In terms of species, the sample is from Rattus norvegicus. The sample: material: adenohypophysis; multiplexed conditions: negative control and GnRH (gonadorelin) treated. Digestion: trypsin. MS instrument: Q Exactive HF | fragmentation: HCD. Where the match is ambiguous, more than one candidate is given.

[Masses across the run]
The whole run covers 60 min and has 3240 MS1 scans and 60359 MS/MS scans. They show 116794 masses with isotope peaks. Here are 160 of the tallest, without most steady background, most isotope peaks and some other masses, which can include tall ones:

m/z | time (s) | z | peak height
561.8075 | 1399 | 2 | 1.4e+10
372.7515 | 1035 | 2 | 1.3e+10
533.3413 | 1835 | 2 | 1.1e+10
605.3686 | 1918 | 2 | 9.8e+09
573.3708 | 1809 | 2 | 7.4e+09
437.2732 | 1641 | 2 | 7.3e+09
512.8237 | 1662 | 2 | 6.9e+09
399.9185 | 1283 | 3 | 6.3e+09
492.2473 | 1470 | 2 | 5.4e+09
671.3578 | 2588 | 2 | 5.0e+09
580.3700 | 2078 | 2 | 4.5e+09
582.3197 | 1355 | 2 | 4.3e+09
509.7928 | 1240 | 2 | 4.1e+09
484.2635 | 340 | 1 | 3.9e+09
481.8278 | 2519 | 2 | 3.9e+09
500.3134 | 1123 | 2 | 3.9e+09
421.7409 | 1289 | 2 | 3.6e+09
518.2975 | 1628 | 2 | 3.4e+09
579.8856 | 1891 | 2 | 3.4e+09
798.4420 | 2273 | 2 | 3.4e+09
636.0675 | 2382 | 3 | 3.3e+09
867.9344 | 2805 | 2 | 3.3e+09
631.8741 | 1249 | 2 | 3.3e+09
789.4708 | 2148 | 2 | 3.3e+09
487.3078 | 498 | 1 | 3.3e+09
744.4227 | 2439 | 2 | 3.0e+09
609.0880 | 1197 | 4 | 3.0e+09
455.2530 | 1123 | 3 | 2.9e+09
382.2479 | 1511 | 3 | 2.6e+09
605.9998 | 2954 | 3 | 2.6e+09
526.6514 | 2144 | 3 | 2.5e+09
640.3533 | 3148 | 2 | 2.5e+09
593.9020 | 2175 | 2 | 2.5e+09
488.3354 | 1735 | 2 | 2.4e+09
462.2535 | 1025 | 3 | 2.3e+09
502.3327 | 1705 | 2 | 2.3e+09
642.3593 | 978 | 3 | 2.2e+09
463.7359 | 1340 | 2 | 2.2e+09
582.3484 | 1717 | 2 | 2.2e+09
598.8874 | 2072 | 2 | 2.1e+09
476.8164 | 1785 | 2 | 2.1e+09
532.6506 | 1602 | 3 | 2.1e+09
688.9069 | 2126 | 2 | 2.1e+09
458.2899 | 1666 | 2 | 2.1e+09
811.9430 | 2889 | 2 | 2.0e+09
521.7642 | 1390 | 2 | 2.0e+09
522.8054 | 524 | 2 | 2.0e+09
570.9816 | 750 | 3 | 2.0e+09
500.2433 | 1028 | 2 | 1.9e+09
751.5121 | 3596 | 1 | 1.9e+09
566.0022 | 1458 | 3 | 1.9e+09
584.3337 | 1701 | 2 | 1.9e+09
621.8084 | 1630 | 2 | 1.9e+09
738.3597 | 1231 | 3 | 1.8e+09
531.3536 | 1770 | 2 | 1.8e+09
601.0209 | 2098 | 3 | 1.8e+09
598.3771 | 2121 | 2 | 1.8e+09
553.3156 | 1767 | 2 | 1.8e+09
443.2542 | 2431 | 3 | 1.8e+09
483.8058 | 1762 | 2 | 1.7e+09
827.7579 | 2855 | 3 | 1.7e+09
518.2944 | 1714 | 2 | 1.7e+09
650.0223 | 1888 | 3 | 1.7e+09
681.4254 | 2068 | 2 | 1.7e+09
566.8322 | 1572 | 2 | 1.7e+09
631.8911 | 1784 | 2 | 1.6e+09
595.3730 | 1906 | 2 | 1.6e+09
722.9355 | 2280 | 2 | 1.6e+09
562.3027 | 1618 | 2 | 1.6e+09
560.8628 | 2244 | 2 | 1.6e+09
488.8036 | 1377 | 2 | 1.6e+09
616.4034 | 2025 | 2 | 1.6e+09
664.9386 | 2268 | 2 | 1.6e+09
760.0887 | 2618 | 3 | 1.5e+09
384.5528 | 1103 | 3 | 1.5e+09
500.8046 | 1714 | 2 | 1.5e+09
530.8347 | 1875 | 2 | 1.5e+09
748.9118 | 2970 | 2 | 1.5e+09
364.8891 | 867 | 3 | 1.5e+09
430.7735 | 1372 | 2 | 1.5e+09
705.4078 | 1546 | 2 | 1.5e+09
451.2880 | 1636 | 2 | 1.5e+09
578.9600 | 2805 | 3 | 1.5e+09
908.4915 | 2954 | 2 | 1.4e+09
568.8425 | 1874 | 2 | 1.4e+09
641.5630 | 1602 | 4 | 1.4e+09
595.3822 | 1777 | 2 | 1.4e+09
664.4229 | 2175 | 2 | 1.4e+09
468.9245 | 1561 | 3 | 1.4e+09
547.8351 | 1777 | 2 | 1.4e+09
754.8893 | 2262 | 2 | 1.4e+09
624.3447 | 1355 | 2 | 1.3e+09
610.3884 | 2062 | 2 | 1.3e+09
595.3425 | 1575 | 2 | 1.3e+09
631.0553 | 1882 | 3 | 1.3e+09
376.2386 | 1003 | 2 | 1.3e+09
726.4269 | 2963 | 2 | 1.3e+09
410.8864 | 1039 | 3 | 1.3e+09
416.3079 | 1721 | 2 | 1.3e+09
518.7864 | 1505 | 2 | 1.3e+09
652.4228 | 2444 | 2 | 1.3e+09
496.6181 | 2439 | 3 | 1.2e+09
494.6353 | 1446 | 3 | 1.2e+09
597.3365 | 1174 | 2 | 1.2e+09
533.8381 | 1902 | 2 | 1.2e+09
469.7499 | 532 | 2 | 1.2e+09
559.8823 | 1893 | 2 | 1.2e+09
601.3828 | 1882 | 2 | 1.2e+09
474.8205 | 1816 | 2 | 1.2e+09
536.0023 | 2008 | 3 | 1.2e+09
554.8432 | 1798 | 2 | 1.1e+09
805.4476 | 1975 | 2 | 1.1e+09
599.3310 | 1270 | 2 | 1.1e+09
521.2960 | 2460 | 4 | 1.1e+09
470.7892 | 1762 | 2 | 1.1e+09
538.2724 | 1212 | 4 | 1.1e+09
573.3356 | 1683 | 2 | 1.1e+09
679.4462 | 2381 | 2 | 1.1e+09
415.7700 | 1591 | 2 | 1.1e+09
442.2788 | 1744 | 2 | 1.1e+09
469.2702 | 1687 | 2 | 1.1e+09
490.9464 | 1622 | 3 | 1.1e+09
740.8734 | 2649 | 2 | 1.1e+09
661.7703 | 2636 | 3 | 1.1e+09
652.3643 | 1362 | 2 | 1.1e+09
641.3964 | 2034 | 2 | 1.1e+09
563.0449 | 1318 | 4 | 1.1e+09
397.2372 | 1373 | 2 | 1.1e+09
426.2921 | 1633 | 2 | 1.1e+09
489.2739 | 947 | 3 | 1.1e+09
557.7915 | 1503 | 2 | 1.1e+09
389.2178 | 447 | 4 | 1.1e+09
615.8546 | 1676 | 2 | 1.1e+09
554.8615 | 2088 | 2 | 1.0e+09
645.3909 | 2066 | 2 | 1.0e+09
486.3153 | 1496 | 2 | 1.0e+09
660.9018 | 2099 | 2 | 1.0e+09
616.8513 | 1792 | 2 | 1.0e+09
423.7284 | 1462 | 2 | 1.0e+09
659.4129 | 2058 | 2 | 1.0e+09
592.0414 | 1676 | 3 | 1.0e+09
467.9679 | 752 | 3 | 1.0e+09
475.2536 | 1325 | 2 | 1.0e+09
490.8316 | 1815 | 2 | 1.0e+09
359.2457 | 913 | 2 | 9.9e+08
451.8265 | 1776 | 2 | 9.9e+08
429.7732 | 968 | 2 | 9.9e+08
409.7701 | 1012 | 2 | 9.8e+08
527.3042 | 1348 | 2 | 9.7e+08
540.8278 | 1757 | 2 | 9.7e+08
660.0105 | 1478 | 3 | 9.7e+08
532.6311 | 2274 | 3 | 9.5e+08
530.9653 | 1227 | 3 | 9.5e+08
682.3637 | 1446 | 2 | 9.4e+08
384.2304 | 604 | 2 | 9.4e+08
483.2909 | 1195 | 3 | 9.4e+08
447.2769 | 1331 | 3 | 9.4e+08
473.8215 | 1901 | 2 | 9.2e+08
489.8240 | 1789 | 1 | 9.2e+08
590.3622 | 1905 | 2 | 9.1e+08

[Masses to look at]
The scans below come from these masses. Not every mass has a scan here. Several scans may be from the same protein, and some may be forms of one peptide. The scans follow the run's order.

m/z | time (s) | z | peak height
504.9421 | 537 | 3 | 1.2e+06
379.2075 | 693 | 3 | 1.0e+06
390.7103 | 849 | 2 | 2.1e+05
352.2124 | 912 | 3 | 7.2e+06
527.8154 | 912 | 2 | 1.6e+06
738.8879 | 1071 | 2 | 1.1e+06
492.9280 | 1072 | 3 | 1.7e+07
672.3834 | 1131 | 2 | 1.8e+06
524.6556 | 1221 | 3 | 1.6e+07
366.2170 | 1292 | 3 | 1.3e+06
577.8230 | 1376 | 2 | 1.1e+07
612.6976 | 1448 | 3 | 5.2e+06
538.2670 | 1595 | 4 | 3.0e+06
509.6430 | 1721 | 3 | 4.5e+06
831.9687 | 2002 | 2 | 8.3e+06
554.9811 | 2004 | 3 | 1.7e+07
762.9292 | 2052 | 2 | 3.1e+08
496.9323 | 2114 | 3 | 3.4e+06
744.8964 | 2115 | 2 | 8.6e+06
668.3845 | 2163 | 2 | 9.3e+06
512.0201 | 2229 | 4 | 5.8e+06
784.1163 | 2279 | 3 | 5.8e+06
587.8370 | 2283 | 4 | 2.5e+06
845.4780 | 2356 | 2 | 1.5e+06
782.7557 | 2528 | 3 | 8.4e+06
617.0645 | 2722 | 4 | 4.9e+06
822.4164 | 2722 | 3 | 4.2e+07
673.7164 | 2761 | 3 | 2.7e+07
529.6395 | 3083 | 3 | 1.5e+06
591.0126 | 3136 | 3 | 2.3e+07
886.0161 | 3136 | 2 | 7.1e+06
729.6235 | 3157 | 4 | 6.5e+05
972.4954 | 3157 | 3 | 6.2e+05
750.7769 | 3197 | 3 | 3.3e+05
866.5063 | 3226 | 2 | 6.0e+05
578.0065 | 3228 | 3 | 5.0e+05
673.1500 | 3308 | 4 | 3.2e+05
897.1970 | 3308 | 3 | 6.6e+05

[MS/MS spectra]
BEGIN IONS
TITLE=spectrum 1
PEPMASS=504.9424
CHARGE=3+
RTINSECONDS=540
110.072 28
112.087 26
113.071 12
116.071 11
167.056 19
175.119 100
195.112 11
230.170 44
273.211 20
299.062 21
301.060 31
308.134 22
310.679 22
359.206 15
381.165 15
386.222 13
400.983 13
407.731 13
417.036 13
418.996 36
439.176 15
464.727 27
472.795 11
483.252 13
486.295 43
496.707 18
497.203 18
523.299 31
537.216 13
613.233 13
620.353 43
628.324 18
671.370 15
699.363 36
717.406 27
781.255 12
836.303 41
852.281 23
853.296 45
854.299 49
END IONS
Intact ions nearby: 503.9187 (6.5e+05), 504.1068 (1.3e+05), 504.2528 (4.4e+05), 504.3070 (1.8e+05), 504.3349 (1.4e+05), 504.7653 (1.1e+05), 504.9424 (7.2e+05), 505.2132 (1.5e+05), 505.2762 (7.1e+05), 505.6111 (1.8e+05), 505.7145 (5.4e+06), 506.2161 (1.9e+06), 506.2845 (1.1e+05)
Sequences that fit:
#1 [TMT6plex]-HSSSAPPPPPPGR (prob. 0.99)
Identified fragments: 110.072 -> Imm-H, 112.087 -> Imm-R-NH3, 175.119 -> y1, 230.170 -> cleaved tag, 310.679 -> y6^2+, 359.206 -> y7^2+, 407.731 -> y8^2+, 523.299 -> y5, 620.353 -> y6, 628.324 -> b4, 671.370 -> a5, 699.363 -> b5, 717.406 -> y7

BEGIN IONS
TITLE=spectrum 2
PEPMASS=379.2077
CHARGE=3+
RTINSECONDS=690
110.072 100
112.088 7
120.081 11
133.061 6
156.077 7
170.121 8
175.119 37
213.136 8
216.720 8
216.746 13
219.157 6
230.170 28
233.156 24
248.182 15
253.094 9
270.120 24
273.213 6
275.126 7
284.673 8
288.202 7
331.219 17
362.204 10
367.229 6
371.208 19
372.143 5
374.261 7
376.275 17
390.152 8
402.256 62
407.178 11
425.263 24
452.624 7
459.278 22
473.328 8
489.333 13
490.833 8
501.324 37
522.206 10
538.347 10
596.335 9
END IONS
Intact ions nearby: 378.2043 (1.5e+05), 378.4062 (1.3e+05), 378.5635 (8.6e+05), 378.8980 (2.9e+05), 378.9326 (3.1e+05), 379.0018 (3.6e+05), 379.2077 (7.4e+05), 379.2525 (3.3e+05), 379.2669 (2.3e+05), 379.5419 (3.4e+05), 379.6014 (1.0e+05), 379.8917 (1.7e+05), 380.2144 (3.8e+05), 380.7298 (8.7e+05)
Sequences that fit:
#1 [TMT6plex]-TAVIDHHN (prob. 0.99)
Identified fragments: 110.072 -> Imm-H, 133.061 -> y1, 230.170 -> cleaved tag, 253.094 -> y2-NH3, 270.120 -> y2, 275.126 -> internal-HH, 331.219 -> b1, 374.261 -> a2, 390.152 -> y3-NH3, 402.256 -> b2, 407.178 -> y3, 473.328 -> a3, 501.324 -> b3, 522.206 -> y4

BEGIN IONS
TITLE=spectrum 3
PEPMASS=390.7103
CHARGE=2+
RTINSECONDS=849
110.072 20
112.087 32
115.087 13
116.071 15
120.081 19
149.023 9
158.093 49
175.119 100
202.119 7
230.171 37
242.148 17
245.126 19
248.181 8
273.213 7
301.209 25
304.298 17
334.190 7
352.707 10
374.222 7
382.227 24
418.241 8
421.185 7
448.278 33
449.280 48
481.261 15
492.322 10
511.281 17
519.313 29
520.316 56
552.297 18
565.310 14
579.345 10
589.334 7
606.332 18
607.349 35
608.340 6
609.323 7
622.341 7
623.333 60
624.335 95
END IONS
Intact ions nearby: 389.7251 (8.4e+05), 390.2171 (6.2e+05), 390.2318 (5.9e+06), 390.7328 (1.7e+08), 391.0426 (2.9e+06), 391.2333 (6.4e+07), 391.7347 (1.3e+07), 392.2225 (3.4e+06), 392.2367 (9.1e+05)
Sequences that fit: unidentified

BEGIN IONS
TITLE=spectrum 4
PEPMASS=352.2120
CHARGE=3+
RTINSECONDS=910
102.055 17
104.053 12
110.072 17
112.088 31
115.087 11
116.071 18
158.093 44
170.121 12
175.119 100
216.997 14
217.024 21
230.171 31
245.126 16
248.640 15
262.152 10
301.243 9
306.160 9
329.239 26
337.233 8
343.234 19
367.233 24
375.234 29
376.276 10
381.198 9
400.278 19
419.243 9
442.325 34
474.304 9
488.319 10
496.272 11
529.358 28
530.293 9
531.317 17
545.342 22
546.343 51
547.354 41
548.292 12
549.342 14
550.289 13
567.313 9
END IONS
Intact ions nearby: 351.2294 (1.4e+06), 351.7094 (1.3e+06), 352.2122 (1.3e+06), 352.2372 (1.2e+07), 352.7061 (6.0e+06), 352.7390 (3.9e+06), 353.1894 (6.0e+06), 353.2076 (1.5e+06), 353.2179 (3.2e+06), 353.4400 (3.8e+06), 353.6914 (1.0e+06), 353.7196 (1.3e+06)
Sequences that fit:
#1 [TMT6plex]-HEALLSR (prob. 0.99)
Identified fragments: 102.055 -> Imm-E, 110.072 -> Imm-H, 112.088 -> Imm-R-NH3, 158.093 -> y1-NH3, 175.119 -> y1, 230.171 -> cleaved tag, 245.126 -> y2-NH3, 248.640 -> b2^2+, 262.152 -> y2, 367.233 -> b1, 375.234 -> y3, 488.319 -> y4, 496.272 -> b2, 567.313 -> b3

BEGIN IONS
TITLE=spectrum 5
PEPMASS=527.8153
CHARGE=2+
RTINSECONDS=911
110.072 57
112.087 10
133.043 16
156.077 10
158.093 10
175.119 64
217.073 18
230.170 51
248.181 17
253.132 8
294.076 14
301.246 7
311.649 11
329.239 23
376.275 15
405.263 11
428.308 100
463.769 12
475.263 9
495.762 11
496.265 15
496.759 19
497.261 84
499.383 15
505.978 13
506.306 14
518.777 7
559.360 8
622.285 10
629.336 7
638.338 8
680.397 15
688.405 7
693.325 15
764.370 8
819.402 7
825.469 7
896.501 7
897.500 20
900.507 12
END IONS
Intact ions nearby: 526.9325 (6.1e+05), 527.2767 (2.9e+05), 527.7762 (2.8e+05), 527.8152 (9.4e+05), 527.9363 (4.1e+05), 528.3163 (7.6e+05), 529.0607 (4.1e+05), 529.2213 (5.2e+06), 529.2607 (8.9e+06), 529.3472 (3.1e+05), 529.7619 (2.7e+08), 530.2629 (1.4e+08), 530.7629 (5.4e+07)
Sequences that fit:
#1 [TMT6plex]-HEALLSR (prob. 0.95)
Identified fragments: 110.072 -> Imm-H, 112.087 -> Imm-R-NH3, 158.093 -> y1-NH3, 175.119 -> y1, 230.170 -> cleaved tag, 496.265 -> b2, 559.360 -> y5, 680.397 -> b4, 688.405 -> y6

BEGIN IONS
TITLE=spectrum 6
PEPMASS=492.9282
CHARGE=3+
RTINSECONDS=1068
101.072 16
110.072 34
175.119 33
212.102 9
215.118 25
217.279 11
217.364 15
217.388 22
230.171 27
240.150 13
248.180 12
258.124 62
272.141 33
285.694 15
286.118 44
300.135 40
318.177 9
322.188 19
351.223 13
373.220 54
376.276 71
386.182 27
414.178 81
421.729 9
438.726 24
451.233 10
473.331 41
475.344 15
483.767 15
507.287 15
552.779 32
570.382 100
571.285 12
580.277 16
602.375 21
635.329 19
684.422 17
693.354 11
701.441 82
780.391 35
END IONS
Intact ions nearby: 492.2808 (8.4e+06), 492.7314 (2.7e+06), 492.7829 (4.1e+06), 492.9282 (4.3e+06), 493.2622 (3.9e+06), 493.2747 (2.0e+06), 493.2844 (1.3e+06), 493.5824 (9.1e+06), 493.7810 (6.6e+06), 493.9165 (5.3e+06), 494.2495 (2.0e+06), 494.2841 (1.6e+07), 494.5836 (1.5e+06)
Sequences that fit:
#1 [TMT6plex]-EFETRPDPTR (prob. 0.90)
Identified fragments: 175.119 -> y1, 230.171 -> cleaved tag, 373.220 -> y3, 421.729 -> y7^2+, 552.779 -> b7^2+, 635.329 -> b3
Probable co-eluting peptide: [TMT6plex]-GM[Oxidation]HQSIEEFR [z=3] - 322.188 -> y2, 451.233 -> y3, 571.285 -> b3, 580.277 -> y4, 693.354 -> y5, 780.391 -> y6

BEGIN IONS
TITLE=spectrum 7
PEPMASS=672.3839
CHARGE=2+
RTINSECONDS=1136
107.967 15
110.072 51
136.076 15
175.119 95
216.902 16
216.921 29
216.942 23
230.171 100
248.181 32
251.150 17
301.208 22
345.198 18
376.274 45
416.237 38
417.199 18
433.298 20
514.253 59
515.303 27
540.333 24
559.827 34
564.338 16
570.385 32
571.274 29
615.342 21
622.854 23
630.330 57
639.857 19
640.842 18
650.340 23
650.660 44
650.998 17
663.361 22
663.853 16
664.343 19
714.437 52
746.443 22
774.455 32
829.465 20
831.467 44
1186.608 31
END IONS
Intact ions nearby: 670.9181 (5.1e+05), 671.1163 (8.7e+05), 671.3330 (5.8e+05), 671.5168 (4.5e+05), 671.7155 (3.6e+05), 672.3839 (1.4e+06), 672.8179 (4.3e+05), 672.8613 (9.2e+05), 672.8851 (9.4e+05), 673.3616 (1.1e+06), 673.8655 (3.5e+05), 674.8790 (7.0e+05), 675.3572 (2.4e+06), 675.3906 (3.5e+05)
Sequences that fit:
#1 [TMT6plex]-DAPETPAGK[TMT6plex] (prob. 0.65)
Identified fragments: 230.171 -> cleaved tag, 345.198 -> b1, 376.274 -> y1, 416.237 -> b2, 433.298 -> y2, 831.467 -> y6

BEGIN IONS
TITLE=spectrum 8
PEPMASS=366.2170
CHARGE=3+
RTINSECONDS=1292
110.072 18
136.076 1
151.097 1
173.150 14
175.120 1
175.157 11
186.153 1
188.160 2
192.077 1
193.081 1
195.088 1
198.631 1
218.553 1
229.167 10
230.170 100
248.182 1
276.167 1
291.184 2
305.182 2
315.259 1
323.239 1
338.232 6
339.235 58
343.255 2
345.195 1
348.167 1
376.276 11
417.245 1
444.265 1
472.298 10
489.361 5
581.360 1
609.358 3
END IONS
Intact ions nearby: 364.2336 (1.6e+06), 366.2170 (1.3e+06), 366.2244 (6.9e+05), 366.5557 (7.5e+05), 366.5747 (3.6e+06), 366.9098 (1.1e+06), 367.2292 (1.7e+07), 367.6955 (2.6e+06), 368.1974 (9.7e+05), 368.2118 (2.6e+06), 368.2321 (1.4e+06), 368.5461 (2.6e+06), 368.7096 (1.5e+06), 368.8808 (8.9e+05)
Sequences that fit:
#1 [TMT6plex]-VDVHELR (prob. 0.90)
Identified fragments: 110.072 -> Imm-H, 175.120 -> y1, 230.170 -> cleaved tag, 417.245 -> y3, 444.265 -> b2

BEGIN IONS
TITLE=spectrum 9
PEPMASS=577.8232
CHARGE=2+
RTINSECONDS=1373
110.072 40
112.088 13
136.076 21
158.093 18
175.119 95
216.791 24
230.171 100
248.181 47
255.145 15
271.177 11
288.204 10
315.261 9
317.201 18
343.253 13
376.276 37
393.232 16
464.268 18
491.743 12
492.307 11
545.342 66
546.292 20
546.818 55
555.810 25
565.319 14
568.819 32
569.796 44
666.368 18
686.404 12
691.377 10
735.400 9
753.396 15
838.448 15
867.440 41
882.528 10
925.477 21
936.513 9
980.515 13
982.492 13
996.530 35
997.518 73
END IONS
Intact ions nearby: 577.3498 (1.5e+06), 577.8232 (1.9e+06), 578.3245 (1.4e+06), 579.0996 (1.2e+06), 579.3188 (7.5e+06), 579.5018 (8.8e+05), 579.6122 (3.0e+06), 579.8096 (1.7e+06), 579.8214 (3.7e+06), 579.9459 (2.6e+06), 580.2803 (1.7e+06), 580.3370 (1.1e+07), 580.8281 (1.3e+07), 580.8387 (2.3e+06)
Sequences that fit:
#1 [TMT6plex]-SFTTSNIR (prob. 0.99)
Identified fragments: 112.088 -> Imm-R-NH3, 158.093 -> y1-NH3, 175.119 -> y1, 230.171 -> cleaved tag, 271.177 -> y2-NH3, 288.204 -> y2, 317.201 -> b1, 464.268 -> b2, 565.319 -> b3, 568.819 -> prec-H2O^2+, 666.368 -> b4, 691.377 -> y6, 735.400 -> b5-H2O, 753.396 -> b5, 838.448 -> y7, 867.440 -> b6, 980.515 -> b7

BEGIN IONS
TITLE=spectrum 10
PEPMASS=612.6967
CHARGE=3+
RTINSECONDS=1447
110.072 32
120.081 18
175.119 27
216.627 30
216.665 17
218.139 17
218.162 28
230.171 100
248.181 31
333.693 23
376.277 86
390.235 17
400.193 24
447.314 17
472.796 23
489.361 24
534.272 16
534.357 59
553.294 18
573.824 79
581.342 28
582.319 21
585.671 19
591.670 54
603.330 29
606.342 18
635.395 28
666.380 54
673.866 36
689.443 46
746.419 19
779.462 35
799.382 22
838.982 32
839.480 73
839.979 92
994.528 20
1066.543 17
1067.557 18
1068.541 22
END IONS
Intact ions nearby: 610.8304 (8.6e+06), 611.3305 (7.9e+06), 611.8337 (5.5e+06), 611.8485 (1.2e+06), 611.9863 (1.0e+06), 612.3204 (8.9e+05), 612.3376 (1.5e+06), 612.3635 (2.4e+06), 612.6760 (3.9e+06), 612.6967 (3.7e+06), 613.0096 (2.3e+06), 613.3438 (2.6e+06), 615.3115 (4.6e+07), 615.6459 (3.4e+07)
Sequences that fit:
#1 [TMT6plex]-VK[TMT6plex]EESDAEIK[TMT6plex] isolated at M+1 (prob. 0.60)
Identified fragments: 230.171 -> cleaved tag, 376.277 -> y1, 472.796 -> b4^2+, 489.361 -> y2, 573.824 -> b6^2+, 673.866 -> b8^2+, 689.443 -> y4

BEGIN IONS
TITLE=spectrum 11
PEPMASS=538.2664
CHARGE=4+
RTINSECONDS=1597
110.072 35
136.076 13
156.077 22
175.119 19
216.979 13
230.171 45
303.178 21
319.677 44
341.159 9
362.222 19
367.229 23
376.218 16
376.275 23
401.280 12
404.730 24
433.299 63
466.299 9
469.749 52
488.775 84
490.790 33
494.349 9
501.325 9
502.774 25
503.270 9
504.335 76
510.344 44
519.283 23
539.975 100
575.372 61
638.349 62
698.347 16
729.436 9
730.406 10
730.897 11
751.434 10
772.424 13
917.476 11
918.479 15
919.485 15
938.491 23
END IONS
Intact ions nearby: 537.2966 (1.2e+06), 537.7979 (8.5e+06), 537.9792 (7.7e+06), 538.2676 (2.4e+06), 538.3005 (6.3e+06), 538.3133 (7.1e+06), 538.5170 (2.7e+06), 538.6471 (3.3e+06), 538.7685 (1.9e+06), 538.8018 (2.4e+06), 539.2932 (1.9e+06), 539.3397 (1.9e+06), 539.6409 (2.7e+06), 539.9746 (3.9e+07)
Sequences that fit:
#1 [TMT6plex]-TAVIDHHNYDVSDLGQH (prob. 0.40)
Identified fragments: 110.072 -> Imm-H, 136.076 -> Imm-Y, 156.077 -> y1, 230.171 -> cleaved tag, 341.159 -> y3, 501.325 -> b3, 698.347 -> b10^2+, 729.436 -> b5

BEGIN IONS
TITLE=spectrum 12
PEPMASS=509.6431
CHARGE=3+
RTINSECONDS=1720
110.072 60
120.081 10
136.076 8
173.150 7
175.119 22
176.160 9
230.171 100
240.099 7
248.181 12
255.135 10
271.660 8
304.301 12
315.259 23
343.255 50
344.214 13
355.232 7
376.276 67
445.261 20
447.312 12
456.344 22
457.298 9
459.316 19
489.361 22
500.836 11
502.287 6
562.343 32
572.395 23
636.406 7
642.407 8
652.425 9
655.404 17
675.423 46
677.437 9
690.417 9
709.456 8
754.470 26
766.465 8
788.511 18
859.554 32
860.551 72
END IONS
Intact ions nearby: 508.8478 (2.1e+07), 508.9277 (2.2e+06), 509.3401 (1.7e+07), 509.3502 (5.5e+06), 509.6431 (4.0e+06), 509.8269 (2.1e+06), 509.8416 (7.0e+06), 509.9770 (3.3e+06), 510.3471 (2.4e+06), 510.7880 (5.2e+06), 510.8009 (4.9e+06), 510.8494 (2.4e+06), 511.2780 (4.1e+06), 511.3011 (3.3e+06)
Sequences that fit:
#1 [TMT6plex]-SQPLVHLM[Oxidation]K[TMT6plex] (prob. 0.95)
Identified fragments: 110.072 -> Imm-H, 230.171 -> cleaved tag, 376.276 -> y1, 445.261 -> b2, 459.316 -> y2-CH4SO, 636.406 -> y3, 655.404 -> b4, 709.456 -> y4-CH4SO, 754.470 -> b5

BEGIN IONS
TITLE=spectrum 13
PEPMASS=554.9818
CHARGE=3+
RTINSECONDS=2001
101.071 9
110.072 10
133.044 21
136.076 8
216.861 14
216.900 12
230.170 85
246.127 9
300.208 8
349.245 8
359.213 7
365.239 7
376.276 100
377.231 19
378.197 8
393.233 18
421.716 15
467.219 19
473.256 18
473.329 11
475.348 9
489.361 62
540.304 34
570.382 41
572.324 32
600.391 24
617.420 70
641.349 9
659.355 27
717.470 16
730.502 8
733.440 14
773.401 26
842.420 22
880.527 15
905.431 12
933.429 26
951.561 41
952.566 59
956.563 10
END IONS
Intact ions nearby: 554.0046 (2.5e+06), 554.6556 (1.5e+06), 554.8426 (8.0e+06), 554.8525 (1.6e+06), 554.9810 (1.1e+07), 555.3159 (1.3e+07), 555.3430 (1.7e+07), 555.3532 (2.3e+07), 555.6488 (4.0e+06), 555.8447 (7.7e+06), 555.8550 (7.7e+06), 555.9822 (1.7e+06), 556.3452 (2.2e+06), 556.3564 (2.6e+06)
Sequences that fit:
#1 [TMT6plex]-ENVSNC[Carbamidomethyl]IQLK[TMT6plex] (prob. 0.99)
Identified fragments: 101.071 -> Imm-Q, 133.044 -> Imm-C(cam), 230.170 -> cleaved tag, 359.213 -> b1, 376.276 -> y1, 473.256 -> b2, 489.361 -> y2, 572.324 -> b3, 600.391 -> y3-NH3, 617.420 -> y3, 641.349 -> b4-H2O, 659.355 -> b4, 730.502 -> y4, 773.401 -> b5, 905.431 -> a6, 933.429 -> b6

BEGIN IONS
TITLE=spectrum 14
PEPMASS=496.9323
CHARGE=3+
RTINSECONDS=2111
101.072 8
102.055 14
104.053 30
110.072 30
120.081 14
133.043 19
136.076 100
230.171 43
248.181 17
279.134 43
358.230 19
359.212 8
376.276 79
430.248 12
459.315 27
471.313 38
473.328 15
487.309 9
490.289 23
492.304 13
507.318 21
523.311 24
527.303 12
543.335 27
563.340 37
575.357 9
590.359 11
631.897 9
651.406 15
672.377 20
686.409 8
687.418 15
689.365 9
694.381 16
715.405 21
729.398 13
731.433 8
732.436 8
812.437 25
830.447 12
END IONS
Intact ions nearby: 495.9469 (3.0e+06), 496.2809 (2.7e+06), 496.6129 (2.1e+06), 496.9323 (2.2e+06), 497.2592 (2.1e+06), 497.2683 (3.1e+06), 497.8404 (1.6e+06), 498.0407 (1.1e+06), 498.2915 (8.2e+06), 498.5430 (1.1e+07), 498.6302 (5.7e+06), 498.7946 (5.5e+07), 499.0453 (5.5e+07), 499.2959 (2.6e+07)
Sequences that fit:
#1 [TMT6plex]-VYAMC[Carbamidomethyl]QMK[TMT6plex] (prob. 0.98)
Identified fragments: 101.072 -> Imm-Q, 104.053 -> Imm-M, 133.043 -> Imm-C(cam), 136.076 -> Imm-Y, 230.171 -> cleaved tag, 376.276 -> y1, 490.289 -> y2-NH3, 492.304 -> b2, 507.318 -> y2, 563.340 -> b3, 694.381 -> b4

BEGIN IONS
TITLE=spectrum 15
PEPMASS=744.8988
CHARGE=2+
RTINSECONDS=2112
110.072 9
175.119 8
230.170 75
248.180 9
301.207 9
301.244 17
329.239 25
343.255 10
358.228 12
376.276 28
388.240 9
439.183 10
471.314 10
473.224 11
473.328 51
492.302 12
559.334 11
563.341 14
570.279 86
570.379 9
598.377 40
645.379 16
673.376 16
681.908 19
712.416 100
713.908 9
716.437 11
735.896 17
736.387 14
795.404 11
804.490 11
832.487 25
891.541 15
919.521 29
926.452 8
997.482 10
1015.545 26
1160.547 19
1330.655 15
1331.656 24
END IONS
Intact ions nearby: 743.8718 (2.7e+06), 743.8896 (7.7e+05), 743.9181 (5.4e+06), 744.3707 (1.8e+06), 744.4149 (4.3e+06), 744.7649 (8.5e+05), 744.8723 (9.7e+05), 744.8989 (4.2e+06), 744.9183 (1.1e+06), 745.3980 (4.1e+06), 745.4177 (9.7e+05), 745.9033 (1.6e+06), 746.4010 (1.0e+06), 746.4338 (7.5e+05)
The same neutral mass as scan 14, at another charge and at about the same time. Shared peaks include that scan's b2, b3 and y1.
Sequences that fit:
#1 [TMT6plex]-VYAMC[Carbamidomethyl]QMK[TMT6plex] (prob. 0.90)
Identified fragments: 230.170 -> cleaved tag, 301.244 -> a1, 329.239 -> b1, 376.276 -> y1, 492.302 -> b2, 563.341 -> b3, 736.387 -> prec-NH3^2+, 795.404 -> y4, 926.452 -> y5, 997.482 -> y6, 1160.547 -> y7

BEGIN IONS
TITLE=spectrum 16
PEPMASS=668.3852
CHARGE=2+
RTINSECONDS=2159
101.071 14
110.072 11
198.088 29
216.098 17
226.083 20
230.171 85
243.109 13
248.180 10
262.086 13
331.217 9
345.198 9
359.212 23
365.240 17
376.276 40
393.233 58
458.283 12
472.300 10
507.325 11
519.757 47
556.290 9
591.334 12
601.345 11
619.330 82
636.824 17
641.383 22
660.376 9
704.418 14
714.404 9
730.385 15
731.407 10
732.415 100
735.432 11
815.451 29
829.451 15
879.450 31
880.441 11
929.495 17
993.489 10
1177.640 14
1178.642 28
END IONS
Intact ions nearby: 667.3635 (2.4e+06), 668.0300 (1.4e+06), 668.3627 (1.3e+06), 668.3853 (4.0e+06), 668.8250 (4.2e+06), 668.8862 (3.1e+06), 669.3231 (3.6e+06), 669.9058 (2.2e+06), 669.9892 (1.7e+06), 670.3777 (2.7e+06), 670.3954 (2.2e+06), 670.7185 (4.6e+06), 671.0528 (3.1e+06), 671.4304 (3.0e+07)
Sequences that fit:
#1 [TMT6plex]-ELEEVMK[TMT6plex] (prob. 0.99)
Identified fragments: 230.171 -> cleaved tag, 331.217 -> a1, 359.212 -> b1, 376.276 -> y1, 472.300 -> b2, 507.325 -> y2, 601.345 -> b3, 730.385 -> b4, 735.432 -> y4, 829.451 -> b5

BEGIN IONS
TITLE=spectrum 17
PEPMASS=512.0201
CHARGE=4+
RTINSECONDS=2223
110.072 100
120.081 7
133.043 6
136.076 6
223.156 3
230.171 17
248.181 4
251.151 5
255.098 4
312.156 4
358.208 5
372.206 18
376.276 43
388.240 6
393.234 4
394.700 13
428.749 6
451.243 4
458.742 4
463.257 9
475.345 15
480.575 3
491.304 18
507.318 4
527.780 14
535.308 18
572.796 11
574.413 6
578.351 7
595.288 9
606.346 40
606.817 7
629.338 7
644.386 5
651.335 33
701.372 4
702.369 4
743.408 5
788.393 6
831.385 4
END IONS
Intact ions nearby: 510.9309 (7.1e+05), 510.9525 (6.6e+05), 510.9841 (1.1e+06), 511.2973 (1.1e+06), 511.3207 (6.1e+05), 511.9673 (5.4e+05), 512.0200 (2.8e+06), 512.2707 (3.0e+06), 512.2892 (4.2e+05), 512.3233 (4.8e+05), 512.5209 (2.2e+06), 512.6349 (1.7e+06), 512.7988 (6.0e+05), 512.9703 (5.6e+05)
Sequences that fit:
#1 [TMT6plex]-ETFAHLSELHC[Carbamidomethyl]DK[TMT6plex] (prob. 0.90)
Identified fragments: 110.072 -> Imm-H, 120.081 -> Imm-F, 133.043 -> Imm-C(cam), 223.156 -> internal-HL-CO, 230.171 -> cleaved tag, 251.151 -> internal-HL, 376.276 -> y1, 394.700 -> y4^2+, 451.243 -> y5^2+, 491.304 -> y2, 572.796 -> b8^2+, 606.817 -> y8-H2O^2+, 629.338 -> b9^2+, 651.335 -> y3, 788.393 -> y4

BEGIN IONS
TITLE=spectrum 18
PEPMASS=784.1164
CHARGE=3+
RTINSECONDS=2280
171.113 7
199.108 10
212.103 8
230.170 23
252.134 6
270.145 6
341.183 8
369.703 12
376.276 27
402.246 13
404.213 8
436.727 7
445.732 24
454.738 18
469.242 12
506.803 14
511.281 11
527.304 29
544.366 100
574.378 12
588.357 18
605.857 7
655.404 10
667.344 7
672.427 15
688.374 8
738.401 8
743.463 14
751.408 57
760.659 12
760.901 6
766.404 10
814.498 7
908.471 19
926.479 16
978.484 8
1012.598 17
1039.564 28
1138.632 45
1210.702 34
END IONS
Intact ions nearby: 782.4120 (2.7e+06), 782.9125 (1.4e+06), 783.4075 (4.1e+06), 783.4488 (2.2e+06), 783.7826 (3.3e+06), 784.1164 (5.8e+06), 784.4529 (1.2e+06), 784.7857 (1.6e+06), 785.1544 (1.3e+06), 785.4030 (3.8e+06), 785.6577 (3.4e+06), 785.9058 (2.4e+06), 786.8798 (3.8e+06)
Sequences that fit:
#1 [TMT6plex]-APEPNSTLVPTPTAAQPAK[TMT6plex] isolated at M+2 (prob. 0.99)
Identified fragments: 171.113 -> internal-PT-CO, 199.108 -> internal-PT, 212.103 -> internal-PN, 230.170 -> cleaved tag, 252.134 -> internal-PTA-H2O, 270.145 -> internal-PTA, 341.183 -> internal-PTAA, 376.276 -> y1, 469.242 -> internal-PTAAQ, 506.803 -> y8^2+, 527.304 -> b3, 544.366 -> y3, 605.857 -> y10^2+, 655.404 -> y4-NH3, 672.427 -> y4, 738.401 -> b5, 743.463 -> y5, 814.498 -> y6, 908.471 -> b7-H2O, 926.479 -> b7, 1012.598 -> y8, 1039.564 -> b8, 1138.632 -> b9, 1210.702 -> y10

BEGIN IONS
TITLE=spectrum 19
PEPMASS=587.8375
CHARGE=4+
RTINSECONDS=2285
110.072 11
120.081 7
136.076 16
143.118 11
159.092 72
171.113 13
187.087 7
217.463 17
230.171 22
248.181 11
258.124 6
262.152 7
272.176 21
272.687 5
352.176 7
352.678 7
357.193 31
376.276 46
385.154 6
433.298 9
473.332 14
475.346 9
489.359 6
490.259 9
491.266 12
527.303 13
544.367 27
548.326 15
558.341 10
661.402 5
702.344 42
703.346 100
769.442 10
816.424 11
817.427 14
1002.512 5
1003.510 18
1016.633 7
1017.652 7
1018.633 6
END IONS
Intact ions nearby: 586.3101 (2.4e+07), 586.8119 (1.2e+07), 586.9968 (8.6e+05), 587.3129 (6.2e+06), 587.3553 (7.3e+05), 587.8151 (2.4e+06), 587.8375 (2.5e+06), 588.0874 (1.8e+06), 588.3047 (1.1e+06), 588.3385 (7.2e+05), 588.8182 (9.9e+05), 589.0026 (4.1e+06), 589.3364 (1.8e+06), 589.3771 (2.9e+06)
Sequences that fit:
#1 [TMT6plex]-APEPNSTLVPTPTAAQPAK[TMT6plex] (prob. 0.60)
Identified fragments: 230.171 -> cleaved tag, 272.687 -> y3^2+, 376.276 -> y1, 527.303 -> b3, 544.367 -> y3, 548.326 -> y9-H2O^2+

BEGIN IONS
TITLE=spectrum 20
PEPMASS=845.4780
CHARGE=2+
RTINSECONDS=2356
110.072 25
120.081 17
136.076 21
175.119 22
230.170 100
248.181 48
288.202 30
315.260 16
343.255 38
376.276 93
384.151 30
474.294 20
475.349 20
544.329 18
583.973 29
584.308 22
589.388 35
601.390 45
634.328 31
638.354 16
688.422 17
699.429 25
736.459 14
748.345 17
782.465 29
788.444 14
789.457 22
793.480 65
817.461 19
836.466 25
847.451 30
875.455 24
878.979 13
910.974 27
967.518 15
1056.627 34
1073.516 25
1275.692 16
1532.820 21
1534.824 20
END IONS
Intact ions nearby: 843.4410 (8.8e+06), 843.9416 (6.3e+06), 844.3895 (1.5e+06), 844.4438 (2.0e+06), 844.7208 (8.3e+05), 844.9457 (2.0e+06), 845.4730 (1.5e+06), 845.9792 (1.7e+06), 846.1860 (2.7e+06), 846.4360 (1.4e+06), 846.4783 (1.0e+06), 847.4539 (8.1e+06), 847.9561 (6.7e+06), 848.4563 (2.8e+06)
Sequences that fit:
#1 [TMT6plex]-IMC[Carbamidomethyl]PGLTSPGAK[TMT6plex] (prob. 0.99)
Identified fragments: 230.170 -> cleaved tag, 315.260 -> a1, 343.255 -> b1, 376.276 -> y1, 474.294 -> b2, 601.390 -> y4, 634.328 -> b3, 688.422 -> y5, 836.466 -> prec-H2O^2+, 1056.627 -> y9

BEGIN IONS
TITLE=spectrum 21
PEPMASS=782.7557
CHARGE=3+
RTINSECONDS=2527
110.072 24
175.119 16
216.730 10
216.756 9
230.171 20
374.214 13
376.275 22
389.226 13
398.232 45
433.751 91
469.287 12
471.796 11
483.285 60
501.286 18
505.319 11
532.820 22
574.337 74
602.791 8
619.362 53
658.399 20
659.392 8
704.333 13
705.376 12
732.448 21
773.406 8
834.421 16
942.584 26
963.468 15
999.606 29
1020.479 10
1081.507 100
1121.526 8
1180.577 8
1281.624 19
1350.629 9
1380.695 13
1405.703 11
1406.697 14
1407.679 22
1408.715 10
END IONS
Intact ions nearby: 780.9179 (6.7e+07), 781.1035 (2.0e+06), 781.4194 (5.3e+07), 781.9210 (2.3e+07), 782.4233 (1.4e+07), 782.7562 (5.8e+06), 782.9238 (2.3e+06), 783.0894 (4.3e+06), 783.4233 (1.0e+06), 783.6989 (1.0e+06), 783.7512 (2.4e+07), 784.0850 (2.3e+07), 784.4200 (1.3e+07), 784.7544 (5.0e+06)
Sequences that fit: no peptide assigned

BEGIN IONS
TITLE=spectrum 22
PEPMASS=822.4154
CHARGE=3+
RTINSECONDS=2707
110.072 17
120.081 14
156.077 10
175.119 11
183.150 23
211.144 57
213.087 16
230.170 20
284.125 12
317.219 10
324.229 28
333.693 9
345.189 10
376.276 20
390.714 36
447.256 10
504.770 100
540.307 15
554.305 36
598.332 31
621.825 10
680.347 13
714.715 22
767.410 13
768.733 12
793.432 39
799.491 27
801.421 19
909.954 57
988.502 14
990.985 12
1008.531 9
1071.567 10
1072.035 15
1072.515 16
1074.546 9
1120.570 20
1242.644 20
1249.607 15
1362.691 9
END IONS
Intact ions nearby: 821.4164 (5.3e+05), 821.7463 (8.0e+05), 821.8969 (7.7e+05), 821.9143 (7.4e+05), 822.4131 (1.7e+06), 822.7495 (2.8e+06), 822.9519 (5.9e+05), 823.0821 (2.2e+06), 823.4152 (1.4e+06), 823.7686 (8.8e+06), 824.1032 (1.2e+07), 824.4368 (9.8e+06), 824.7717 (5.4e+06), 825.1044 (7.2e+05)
Sequences that fit:
#1 [TMT6plex]-ETYGLPDAM[Oxidation]PASWHNLVYR (prob. 0.90)
Identified fragments: 110.072 -> Imm-H, 175.119 -> y1, 230.170 -> cleaved tag, 621.825 -> y10^2+, 680.347 -> b4, 793.432 -> b5, 1074.546 -> y8, 1242.644 -> y10

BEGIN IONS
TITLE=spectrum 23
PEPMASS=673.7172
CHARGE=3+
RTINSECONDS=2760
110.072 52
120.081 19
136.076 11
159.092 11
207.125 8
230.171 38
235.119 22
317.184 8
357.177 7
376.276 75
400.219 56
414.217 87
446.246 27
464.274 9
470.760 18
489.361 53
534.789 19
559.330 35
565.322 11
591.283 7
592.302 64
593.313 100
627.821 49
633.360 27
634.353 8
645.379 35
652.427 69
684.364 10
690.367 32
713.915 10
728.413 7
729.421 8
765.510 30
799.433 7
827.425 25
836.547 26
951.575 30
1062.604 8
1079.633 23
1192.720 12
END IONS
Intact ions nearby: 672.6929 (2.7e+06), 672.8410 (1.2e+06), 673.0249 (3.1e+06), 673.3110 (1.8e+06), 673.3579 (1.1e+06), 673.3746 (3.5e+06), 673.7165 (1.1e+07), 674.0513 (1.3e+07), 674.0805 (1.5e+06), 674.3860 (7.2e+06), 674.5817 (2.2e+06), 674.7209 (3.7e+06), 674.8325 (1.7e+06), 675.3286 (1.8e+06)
Sequences that fit:
#1 [TMT6plex]-FSEPHLQDALYLK[TMT6plex] (prob. 0.99)
Identified fragments: 110.072 -> Imm-H, 120.081 -> Imm-F, 136.076 -> Imm-Y, 207.125 -> internal-PH-CO, 230.171 -> cleaved tag, 235.119 -> internal-PH, 357.177 -> internal-LQD, 376.276 -> y1, 414.217 -> b5^2+, 464.274 -> b2, 470.760 -> b6^2+, 489.361 -> y2, 534.789 -> b7^2+, 565.322 -> a3, 592.302 -> b8^2+, 593.313 -> b3, 627.821 -> b9^2+, 652.427 -> y3, 684.364 -> b10^2+, 690.367 -> b4, 713.915 -> y10^2+, 765.510 -> y4, 799.433 -> a5, 827.425 -> b5, 836.547 -> y5, 951.575 -> y6, 1062.604 -> y7-NH3, 1079.633 -> y7, 1192.720 -> y8

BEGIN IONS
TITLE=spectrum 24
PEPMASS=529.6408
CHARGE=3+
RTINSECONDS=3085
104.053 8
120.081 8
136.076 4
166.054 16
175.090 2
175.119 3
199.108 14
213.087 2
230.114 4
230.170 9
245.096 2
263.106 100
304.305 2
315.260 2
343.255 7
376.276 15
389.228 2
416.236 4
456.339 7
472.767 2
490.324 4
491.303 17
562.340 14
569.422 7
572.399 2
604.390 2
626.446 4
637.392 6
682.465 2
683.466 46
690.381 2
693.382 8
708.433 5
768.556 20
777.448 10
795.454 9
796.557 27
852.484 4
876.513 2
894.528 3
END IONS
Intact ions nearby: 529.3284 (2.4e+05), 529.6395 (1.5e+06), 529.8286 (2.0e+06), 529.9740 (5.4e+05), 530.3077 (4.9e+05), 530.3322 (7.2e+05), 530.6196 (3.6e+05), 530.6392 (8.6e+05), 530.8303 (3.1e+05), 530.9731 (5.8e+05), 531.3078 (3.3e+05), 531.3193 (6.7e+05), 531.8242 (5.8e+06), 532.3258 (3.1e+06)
Sequences that fit:
#1 [TMT6plex]-FLFASVMADK[TMT6plex] (prob. 0.98)
Identified fragments: 104.053 -> Imm-M, 120.081 -> Imm-F, 230.170 -> cleaved tag, 376.276 -> y1, 490.324 -> b2, 491.303 -> y2, 562.340 -> y3, 637.392 -> b3, 693.382 -> y4, 708.433 -> b4, 777.448 -> b5-H2O, 795.454 -> b5, 876.513 -> b6-H2O, 894.528 -> b6

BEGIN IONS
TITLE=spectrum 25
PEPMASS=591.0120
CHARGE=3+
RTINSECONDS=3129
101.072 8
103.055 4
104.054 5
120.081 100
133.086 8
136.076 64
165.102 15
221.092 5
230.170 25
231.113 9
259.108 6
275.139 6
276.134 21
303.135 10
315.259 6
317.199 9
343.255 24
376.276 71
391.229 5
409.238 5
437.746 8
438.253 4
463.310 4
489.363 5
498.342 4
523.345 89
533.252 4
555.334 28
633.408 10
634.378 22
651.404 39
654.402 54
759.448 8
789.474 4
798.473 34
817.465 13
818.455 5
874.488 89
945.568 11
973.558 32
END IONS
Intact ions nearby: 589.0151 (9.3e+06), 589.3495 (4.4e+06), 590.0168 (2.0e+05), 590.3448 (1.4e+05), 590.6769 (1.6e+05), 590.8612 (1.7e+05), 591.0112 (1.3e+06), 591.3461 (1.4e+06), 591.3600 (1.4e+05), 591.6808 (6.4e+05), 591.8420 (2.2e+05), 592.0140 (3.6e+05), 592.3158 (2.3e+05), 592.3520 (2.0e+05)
Sequences that fit:
#1 [TMT6plex]-LPDVYGVFQFK[TMT6plex] (prob. 0.99)
Identified fragments: 101.072 -> Imm-Q, 120.081 -> Imm-F, 136.076 -> Imm-Y, 221.092 -> internal-YG, 230.170 -> cleaved tag, 276.134 -> internal-FQ, 315.259 -> a1, 343.255 -> b1, 376.276 -> y1, 391.229 -> y4-NH3^2+, 523.345 -> y2, 555.334 -> b3, 634.378 -> y3-NH3, 651.404 -> y3, 654.402 -> b4, 789.474 -> a5, 798.473 -> y4, 817.465 -> b5, 874.488 -> b6, 945.568 -> a7, 973.558 -> b7

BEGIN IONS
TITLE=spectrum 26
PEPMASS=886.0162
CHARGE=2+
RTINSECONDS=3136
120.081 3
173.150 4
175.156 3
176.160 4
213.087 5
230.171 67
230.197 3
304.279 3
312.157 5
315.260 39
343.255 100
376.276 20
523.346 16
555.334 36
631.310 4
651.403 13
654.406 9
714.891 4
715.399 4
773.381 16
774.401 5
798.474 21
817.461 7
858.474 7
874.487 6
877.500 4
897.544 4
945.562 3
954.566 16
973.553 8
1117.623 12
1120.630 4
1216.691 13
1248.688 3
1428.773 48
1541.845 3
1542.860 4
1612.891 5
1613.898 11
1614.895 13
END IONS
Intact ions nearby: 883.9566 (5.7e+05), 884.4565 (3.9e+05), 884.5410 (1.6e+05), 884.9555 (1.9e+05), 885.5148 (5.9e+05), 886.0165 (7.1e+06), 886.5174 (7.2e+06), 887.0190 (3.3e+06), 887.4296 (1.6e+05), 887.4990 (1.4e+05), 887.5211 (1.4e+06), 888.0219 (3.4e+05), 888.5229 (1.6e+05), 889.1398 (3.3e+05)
Same neutral mass as scan 25, in a different charge state and at about the same time. Shared peaks include scan 25's b4, b5, b6, b7, y1, y2, y3 and y4.
Sequences that fit:
#1 [TMT6plex]-LPDVYGVFQFK[TMT6plex] (prob. 0.99)
Identified fragments: 120.081 -> Imm-F, 213.087 -> internal-PD, 230.171 -> cleaved tag, 312.157 -> internal-PDV, 315.260 -> a1, 343.255 -> b1, 376.276 -> y1, 523.346 -> y2, 555.334 -> b3, 631.310 -> internal-PDVYGV, 651.403 -> y3, 654.406 -> b4, 714.891 -> y10^2+, 715.399 -> y10^2+ isotope, 798.474 -> y4, 817.461 -> b5, 874.487 -> b6, 877.500 -> prec-NH3^2+, 897.544 -> y5, 945.562 -> a7, 954.566 -> y6, 973.553 -> b7, 1117.623 -> y7, 1120.630 -> b8, 1216.691 -> y8, 1248.688 -> b9, 1428.773 -> y10

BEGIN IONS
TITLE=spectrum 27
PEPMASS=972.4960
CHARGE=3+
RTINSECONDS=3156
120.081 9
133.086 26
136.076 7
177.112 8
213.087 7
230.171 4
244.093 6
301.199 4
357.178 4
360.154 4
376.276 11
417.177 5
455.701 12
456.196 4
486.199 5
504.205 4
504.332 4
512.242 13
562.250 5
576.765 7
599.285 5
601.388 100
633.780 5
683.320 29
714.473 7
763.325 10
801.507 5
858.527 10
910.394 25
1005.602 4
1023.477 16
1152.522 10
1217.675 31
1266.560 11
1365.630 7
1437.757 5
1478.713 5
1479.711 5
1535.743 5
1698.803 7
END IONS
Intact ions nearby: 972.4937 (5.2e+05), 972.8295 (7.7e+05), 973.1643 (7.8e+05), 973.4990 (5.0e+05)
Sequences that fit:
#1 [TMT6plex]-GC[Carbamidomethyl]DSNFIENVLGYPDFGSIPQK[TMT6plex] (prob. 0.99)
Identified fragments: 120.081 -> Imm-F, 136.076 -> Imm-Y, 213.087 -> internal-PD, 230.171 -> cleaved tag, 244.093 -> internal-EN, 301.199 -> y3^2+, 357.178 -> internal-IEN, 360.154 -> internal-PDF, 376.276 -> y1, 417.177 -> internal-PDFG, 504.332 -> y2, 562.250 -> b3, 601.388 -> y3, 714.473 -> y4, 763.325 -> b5, 801.507 -> y5, 858.527 -> y6, 910.394 -> b6, 1005.602 -> y7, 1023.477 -> b7, 1152.522 -> b8, 1217.675 -> y9, 1266.560 -> b9, 1365.630 -> b10, 1437.757 -> y11, 1478.713 -> b11, 1479.711 -> b11 isotope, 1535.743 -> b12, 1698.803 -> b13

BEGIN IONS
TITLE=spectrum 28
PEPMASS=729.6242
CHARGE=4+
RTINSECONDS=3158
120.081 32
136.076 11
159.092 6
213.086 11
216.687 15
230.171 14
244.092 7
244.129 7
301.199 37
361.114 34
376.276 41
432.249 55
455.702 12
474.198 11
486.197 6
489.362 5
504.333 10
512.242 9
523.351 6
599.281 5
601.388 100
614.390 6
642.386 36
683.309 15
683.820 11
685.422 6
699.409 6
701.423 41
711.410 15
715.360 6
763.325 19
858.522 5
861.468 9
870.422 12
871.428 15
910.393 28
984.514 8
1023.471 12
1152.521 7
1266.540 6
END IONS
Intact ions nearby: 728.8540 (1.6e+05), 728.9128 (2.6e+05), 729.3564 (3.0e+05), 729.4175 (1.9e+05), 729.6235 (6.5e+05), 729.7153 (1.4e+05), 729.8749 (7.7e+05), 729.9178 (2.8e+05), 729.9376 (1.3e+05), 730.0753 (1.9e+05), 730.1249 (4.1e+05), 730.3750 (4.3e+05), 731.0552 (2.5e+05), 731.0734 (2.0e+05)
The same neutral mass as scan 27, at another charge and at about the same time. Recurring here: scan 27's b6, b7, b8, y1, y2, y3, y3^2+ and y6.
Sequences that fit:
#1 [TMT6plex]-GC[Carbamidomethyl]DSNFIENVLGYPDFGSIPQK[TMT6plex] (prob. 0.90)
Identified fragments: 120.081 -> Imm-F, 136.076 -> Imm-Y, 213.086 -> internal-PD, 230.171 -> cleaved tag, 244.092 -> internal-EN, 301.199 -> y3^2+, 376.276 -> y1, 504.333 -> y2, 601.388 -> y3, 763.325 -> b5, 858.522 -> y6, 910.393 -> b6, 1023.471 -> b7, 1152.521 -> b8

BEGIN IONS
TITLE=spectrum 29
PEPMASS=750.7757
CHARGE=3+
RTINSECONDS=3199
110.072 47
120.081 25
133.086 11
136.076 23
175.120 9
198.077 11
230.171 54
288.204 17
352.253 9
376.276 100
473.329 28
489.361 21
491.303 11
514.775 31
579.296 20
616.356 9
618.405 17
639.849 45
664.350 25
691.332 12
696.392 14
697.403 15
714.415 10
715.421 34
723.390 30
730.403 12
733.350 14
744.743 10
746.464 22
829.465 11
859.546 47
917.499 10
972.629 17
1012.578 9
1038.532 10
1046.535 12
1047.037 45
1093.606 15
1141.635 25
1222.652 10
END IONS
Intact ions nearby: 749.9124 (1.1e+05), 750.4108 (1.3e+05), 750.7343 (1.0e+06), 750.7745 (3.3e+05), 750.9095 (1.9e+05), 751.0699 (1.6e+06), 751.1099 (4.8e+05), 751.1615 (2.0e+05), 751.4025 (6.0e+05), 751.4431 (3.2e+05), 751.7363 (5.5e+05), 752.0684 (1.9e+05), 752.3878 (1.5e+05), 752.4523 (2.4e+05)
Sequences that fit:
#1 [TMT6plex]-DALSVPTVEHIIQELK[TMT6plex] (prob. 0.99)
Identified fragments: 110.072 -> Imm-H, 230.171 -> cleaved tag, 376.276 -> y1, 489.361 -> y2, 616.356 -> b4, 618.405 -> y3, 639.849 -> b10^2+, 696.392 -> b11^2+, 697.403 -> b5-H2O, 715.421 -> b5, 746.464 -> y4, 859.546 -> y5, 972.629 -> y6, 1141.635 -> b9

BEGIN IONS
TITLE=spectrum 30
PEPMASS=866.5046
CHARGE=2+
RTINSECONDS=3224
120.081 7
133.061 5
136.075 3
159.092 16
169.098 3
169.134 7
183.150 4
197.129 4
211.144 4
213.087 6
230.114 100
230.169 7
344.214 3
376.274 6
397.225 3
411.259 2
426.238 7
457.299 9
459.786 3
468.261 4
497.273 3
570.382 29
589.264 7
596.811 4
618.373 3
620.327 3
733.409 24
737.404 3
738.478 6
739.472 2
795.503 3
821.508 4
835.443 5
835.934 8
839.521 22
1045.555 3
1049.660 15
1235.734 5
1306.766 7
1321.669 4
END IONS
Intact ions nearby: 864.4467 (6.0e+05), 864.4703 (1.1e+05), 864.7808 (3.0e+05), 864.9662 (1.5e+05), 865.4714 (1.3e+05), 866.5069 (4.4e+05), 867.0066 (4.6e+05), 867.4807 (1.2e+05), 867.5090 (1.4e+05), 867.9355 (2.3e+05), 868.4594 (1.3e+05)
Sequences that fit:
#1 [TMT6plex]-NILPATPIWAPVPN (prob. 0.99)
Identified fragments: 133.061 -> y1, 159.092 -> Imm-W, 169.098 -> internal-PA, 169.134 -> internal-PV-CO, 183.150 -> internal-LP-CO, 197.129 -> internal-PV, 211.144 -> internal-LP, 213.087 -> y2-NH3, 230.114 -> y2, 230.169 -> cleaved tag, 344.214 -> b1, 397.225 -> internal-PIW, 426.238 -> y4, 457.299 -> b2, 468.261 -> internal-PIWA, 497.273 -> y5, 570.382 -> b3, 738.478 -> b5, 821.508 -> b6-H2O, 839.521 -> b6, 1049.660 -> b8, 1235.734 -> b9, 1306.766 -> b10

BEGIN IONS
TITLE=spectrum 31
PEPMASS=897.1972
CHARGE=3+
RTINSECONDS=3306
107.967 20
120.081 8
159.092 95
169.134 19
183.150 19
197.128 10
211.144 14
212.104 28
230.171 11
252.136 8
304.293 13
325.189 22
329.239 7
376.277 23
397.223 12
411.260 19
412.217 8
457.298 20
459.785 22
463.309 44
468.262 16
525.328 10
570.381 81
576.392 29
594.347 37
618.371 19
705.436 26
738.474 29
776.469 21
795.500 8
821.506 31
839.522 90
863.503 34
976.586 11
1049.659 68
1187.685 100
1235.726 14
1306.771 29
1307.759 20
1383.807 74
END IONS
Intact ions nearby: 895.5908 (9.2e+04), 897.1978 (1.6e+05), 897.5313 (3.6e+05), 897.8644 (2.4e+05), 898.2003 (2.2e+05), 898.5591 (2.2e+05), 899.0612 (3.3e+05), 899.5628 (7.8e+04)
Relative to scan 30, the neutral mass is about 957.58 Da heavier. Recurring here: that scan's b2, b3, b5, b6, b8, b9 and b10. Shifted by that mass: scan 30's y2 to 1187.685 (y9 here), y4 to 1383.807 (y11 here).
Sequences that fit:
#1 [TMT6plex]-NILPATPIWAPVPNLSAELSK[TMT6plex] (prob. 0.99)
Identified fragments: 159.092 -> Imm-W, 169.134 -> internal-PV-CO, 183.150 -> internal-LP-CO, 197.128 -> internal-PV, 211.144 -> internal-LP, 212.104 -> internal-PN, 230.171 -> cleaved tag, 325.189 -> internal-PNL, 376.277 -> y1, 397.223 -> internal-PIW, 412.217 -> internal-PNLS, 457.298 -> b2, 463.309 -> y2, 468.262 -> internal-PIWA, 570.381 -> b3, 576.392 -> y3, 594.347 -> y9^2+, 705.436 -> y4, 738.474 -> b5, 776.469 -> y5, 821.506 -> b6-H2O, 839.522 -> b6, 863.503 -> y6, 976.586 -> y7, 1049.659 -> b8, 1187.685 -> y9, 1235.726 -> b9, 1306.771 -> b10, 1383.807 -> y11

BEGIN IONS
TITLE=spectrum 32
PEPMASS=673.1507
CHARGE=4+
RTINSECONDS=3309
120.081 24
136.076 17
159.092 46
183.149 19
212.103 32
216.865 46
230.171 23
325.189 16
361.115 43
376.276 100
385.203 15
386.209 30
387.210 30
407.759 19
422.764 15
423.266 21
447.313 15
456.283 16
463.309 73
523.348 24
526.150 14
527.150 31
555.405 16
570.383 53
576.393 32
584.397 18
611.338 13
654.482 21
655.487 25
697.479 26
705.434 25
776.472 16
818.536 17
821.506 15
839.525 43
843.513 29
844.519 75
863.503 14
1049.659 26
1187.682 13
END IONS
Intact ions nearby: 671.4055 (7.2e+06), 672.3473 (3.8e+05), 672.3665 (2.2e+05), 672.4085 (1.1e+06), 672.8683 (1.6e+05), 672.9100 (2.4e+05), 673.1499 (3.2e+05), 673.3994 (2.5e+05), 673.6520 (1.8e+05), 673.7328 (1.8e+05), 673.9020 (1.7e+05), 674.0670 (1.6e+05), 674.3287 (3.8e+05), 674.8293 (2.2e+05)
Same neutral mass as scan 31, at another charge and at about the same time. Recurring here: that scan's b8, y1, y2, y3, y4, y5, y6 and y9.
Sequences that fit:
#1 [TMT6plex]-NILPATPIWAPVPNLSAELSK[TMT6plex] (prob. 0.99)
Identified fragments: 159.092 -> Imm-W, 230.171 -> cleaved tag, 325.189 -> internal-PNL, 376.276 -> y1, 463.309 -> y2, 570.383 -> b3, 576.393 -> y3, 705.434 -> y4, 776.472 -> y5, 821.506 -> b6-H2O, 839.525 -> b6, 863.503 -> y6, 1049.659 -> b8, 1187.682 -> y9

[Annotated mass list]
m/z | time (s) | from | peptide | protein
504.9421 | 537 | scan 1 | [TMT6plex]-HSSSAPPPPPPGR | Wipf2
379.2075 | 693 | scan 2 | [TMT6plex]-TAVIDHHN | Ddost
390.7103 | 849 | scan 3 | unknown | -
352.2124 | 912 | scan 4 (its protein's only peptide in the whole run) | [TMT6plex]-HEALLSR | Abcb6 (rests on one peptide)
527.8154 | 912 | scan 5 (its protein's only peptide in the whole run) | [TMT6plex]-HEALLSR | Abcb6 (rests on one peptide)
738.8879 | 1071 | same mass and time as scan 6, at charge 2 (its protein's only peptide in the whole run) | [TMT6plex]-EFETRPDPTR | Myd88 (rests on one peptide)
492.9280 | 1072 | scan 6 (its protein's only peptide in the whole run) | [TMT6plex]-EFETRPDPTR | Myd88 (rests on one peptide)
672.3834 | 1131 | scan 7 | [TMT6plex]-DAPETPAGK[TMT6plex] (uncertain) | Wipf2, if the peptide is right
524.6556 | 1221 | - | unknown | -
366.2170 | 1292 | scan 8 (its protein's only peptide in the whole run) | [TMT6plex]-VDVHELR | Slc25a23 (rests on one peptide)
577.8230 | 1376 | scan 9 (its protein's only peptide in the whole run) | [TMT6plex]-SFTTSNIR | Znf143 (or a close relative) (rests on one peptide)
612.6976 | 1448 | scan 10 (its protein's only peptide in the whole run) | [TMT6plex]-VK[TMT6plex]EESDAEIK[TMT6plex] isolated at M+1 (uncertain) | Arid4b, if the peptide is right (rests on one peptide)
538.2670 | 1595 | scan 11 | [TMT6plex]-TAVIDHHNYDVSDLGQH (only a guess) | Ddost, if the peptide is right
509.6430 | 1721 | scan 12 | [TMT6plex]-SQPLVHLM[Oxidation]K[TMT6plex] | Sec24b
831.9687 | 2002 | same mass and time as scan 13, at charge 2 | [TMT6plex]-ENVSNC[Carbamidomethyl]IQLK[TMT6plex] | Mcts1
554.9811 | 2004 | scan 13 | [TMT6plex]-ENVSNC[Carbamidomethyl]IQLK[TMT6plex] | Mcts1
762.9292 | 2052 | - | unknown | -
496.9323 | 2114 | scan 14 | [TMT6plex]-VYAMC[Carbamidomethyl]QMK[TMT6plex] | Sec24b
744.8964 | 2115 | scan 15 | [TMT6plex]-VYAMC[Carbamidomethyl]QMK[TMT6plex] | Sec24b
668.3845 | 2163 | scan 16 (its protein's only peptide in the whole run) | [TMT6plex]-ELEEVMK[TMT6plex] | Srek1 (rests on one peptide)
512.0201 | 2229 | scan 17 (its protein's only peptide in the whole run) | [TMT6plex]-ETFAHLSELHC[Carbamidomethyl]DK[TMT6plex] | Hbg1 (or a close relative) (rests on one peptide)
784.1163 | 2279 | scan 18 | [TMT6plex]-APEPNSTLVPTPTAAQPAK[TMT6plex] isolated at M+2 | Sec24b
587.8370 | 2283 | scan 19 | [TMT6plex]-APEPNSTLVPTPTAAQPAK[TMT6plex] (uncertain) | Sec24b, if the peptide is right
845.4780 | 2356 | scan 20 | [TMT6plex]-IMC[Carbamidomethyl]PGLTSPGAK[TMT6plex] | Mcts1
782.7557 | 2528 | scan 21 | unknown | -
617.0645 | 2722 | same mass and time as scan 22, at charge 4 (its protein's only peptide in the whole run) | [TMT6plex]-ETYGLPDAM[Oxidation]PASWHNLVYR | Smpd1 (rests on one peptide)
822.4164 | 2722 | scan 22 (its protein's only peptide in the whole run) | [TMT6plex]-ETYGLPDAM[Oxidation]PASWHNLVYR | Smpd1 (rests on one peptide)
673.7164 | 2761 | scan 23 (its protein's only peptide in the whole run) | [TMT6plex]-FSEPHLQDALYLK[TMT6plex] | Pgap4 (rests on one peptide)
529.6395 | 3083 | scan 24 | [TMT6plex]-FLFASVMADK[TMT6plex] | Sort1
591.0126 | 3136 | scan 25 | [TMT6plex]-LPDVYGVFQFK[TMT6plex] | Ddost
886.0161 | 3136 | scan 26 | [TMT6plex]-LPDVYGVFQFK[TMT6plex] | Ddost
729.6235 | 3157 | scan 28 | [TMT6plex]-GC[Carbamidomethyl]DSNFIENVLGYPDFGSIPQK[TMT6plex] | Sec24b
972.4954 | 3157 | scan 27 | [TMT6plex]-GC[Carbamidomethyl]DSNFIENVLGYPDFGSIPQK[TMT6plex] | Sec24b
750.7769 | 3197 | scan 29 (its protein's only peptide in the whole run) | [TMT6plex]-DALSVPTVEHIIQELK[TMT6plex] | Thap12 (rests on one peptide)
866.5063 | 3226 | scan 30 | [TMT6plex]-NILPATPIWAPVPN | Sec24b
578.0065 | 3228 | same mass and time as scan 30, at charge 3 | [TMT6plex]-NILPATPIWAPVPN | Sec24b
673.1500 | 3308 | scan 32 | [TMT6plex]-NILPATPIWAPVPNLSAELSK[TMT6plex] | Sec24b
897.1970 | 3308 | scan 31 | [TMT6plex]-NILPATPIWAPVPNLSAELSK[TMT6plex] | Sec24b

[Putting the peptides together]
- Scans 2, 25 and 26: 2 peptides of Dolichyl-diphosphooligosaccharide--protein glycosyltransferase 48 kDa subunit (Ddost, Q641Y0). These scans cover residues 139-146 and 366-376 of its 441 residues. Scan 11 may belong here too.
- Scans 12, 14, 15, 18, 27, 28, 30, 31 and 32: 6 peptides of SEC24 homolog B, COPII coat complex component (Sec24b, A0ABK0LR69). These scans cover residues 456-474, 548-568, 1115-1131 and 1190-1211 of its 1284 residues. Scan 19 may belong here too.
- Scans 13 and 20: 2 peptides of Malignant T-cell-amplified sequence 1 (Mcts1, Q4G009). These scans cover residues 10-19 and 112-123 of its 182 residues.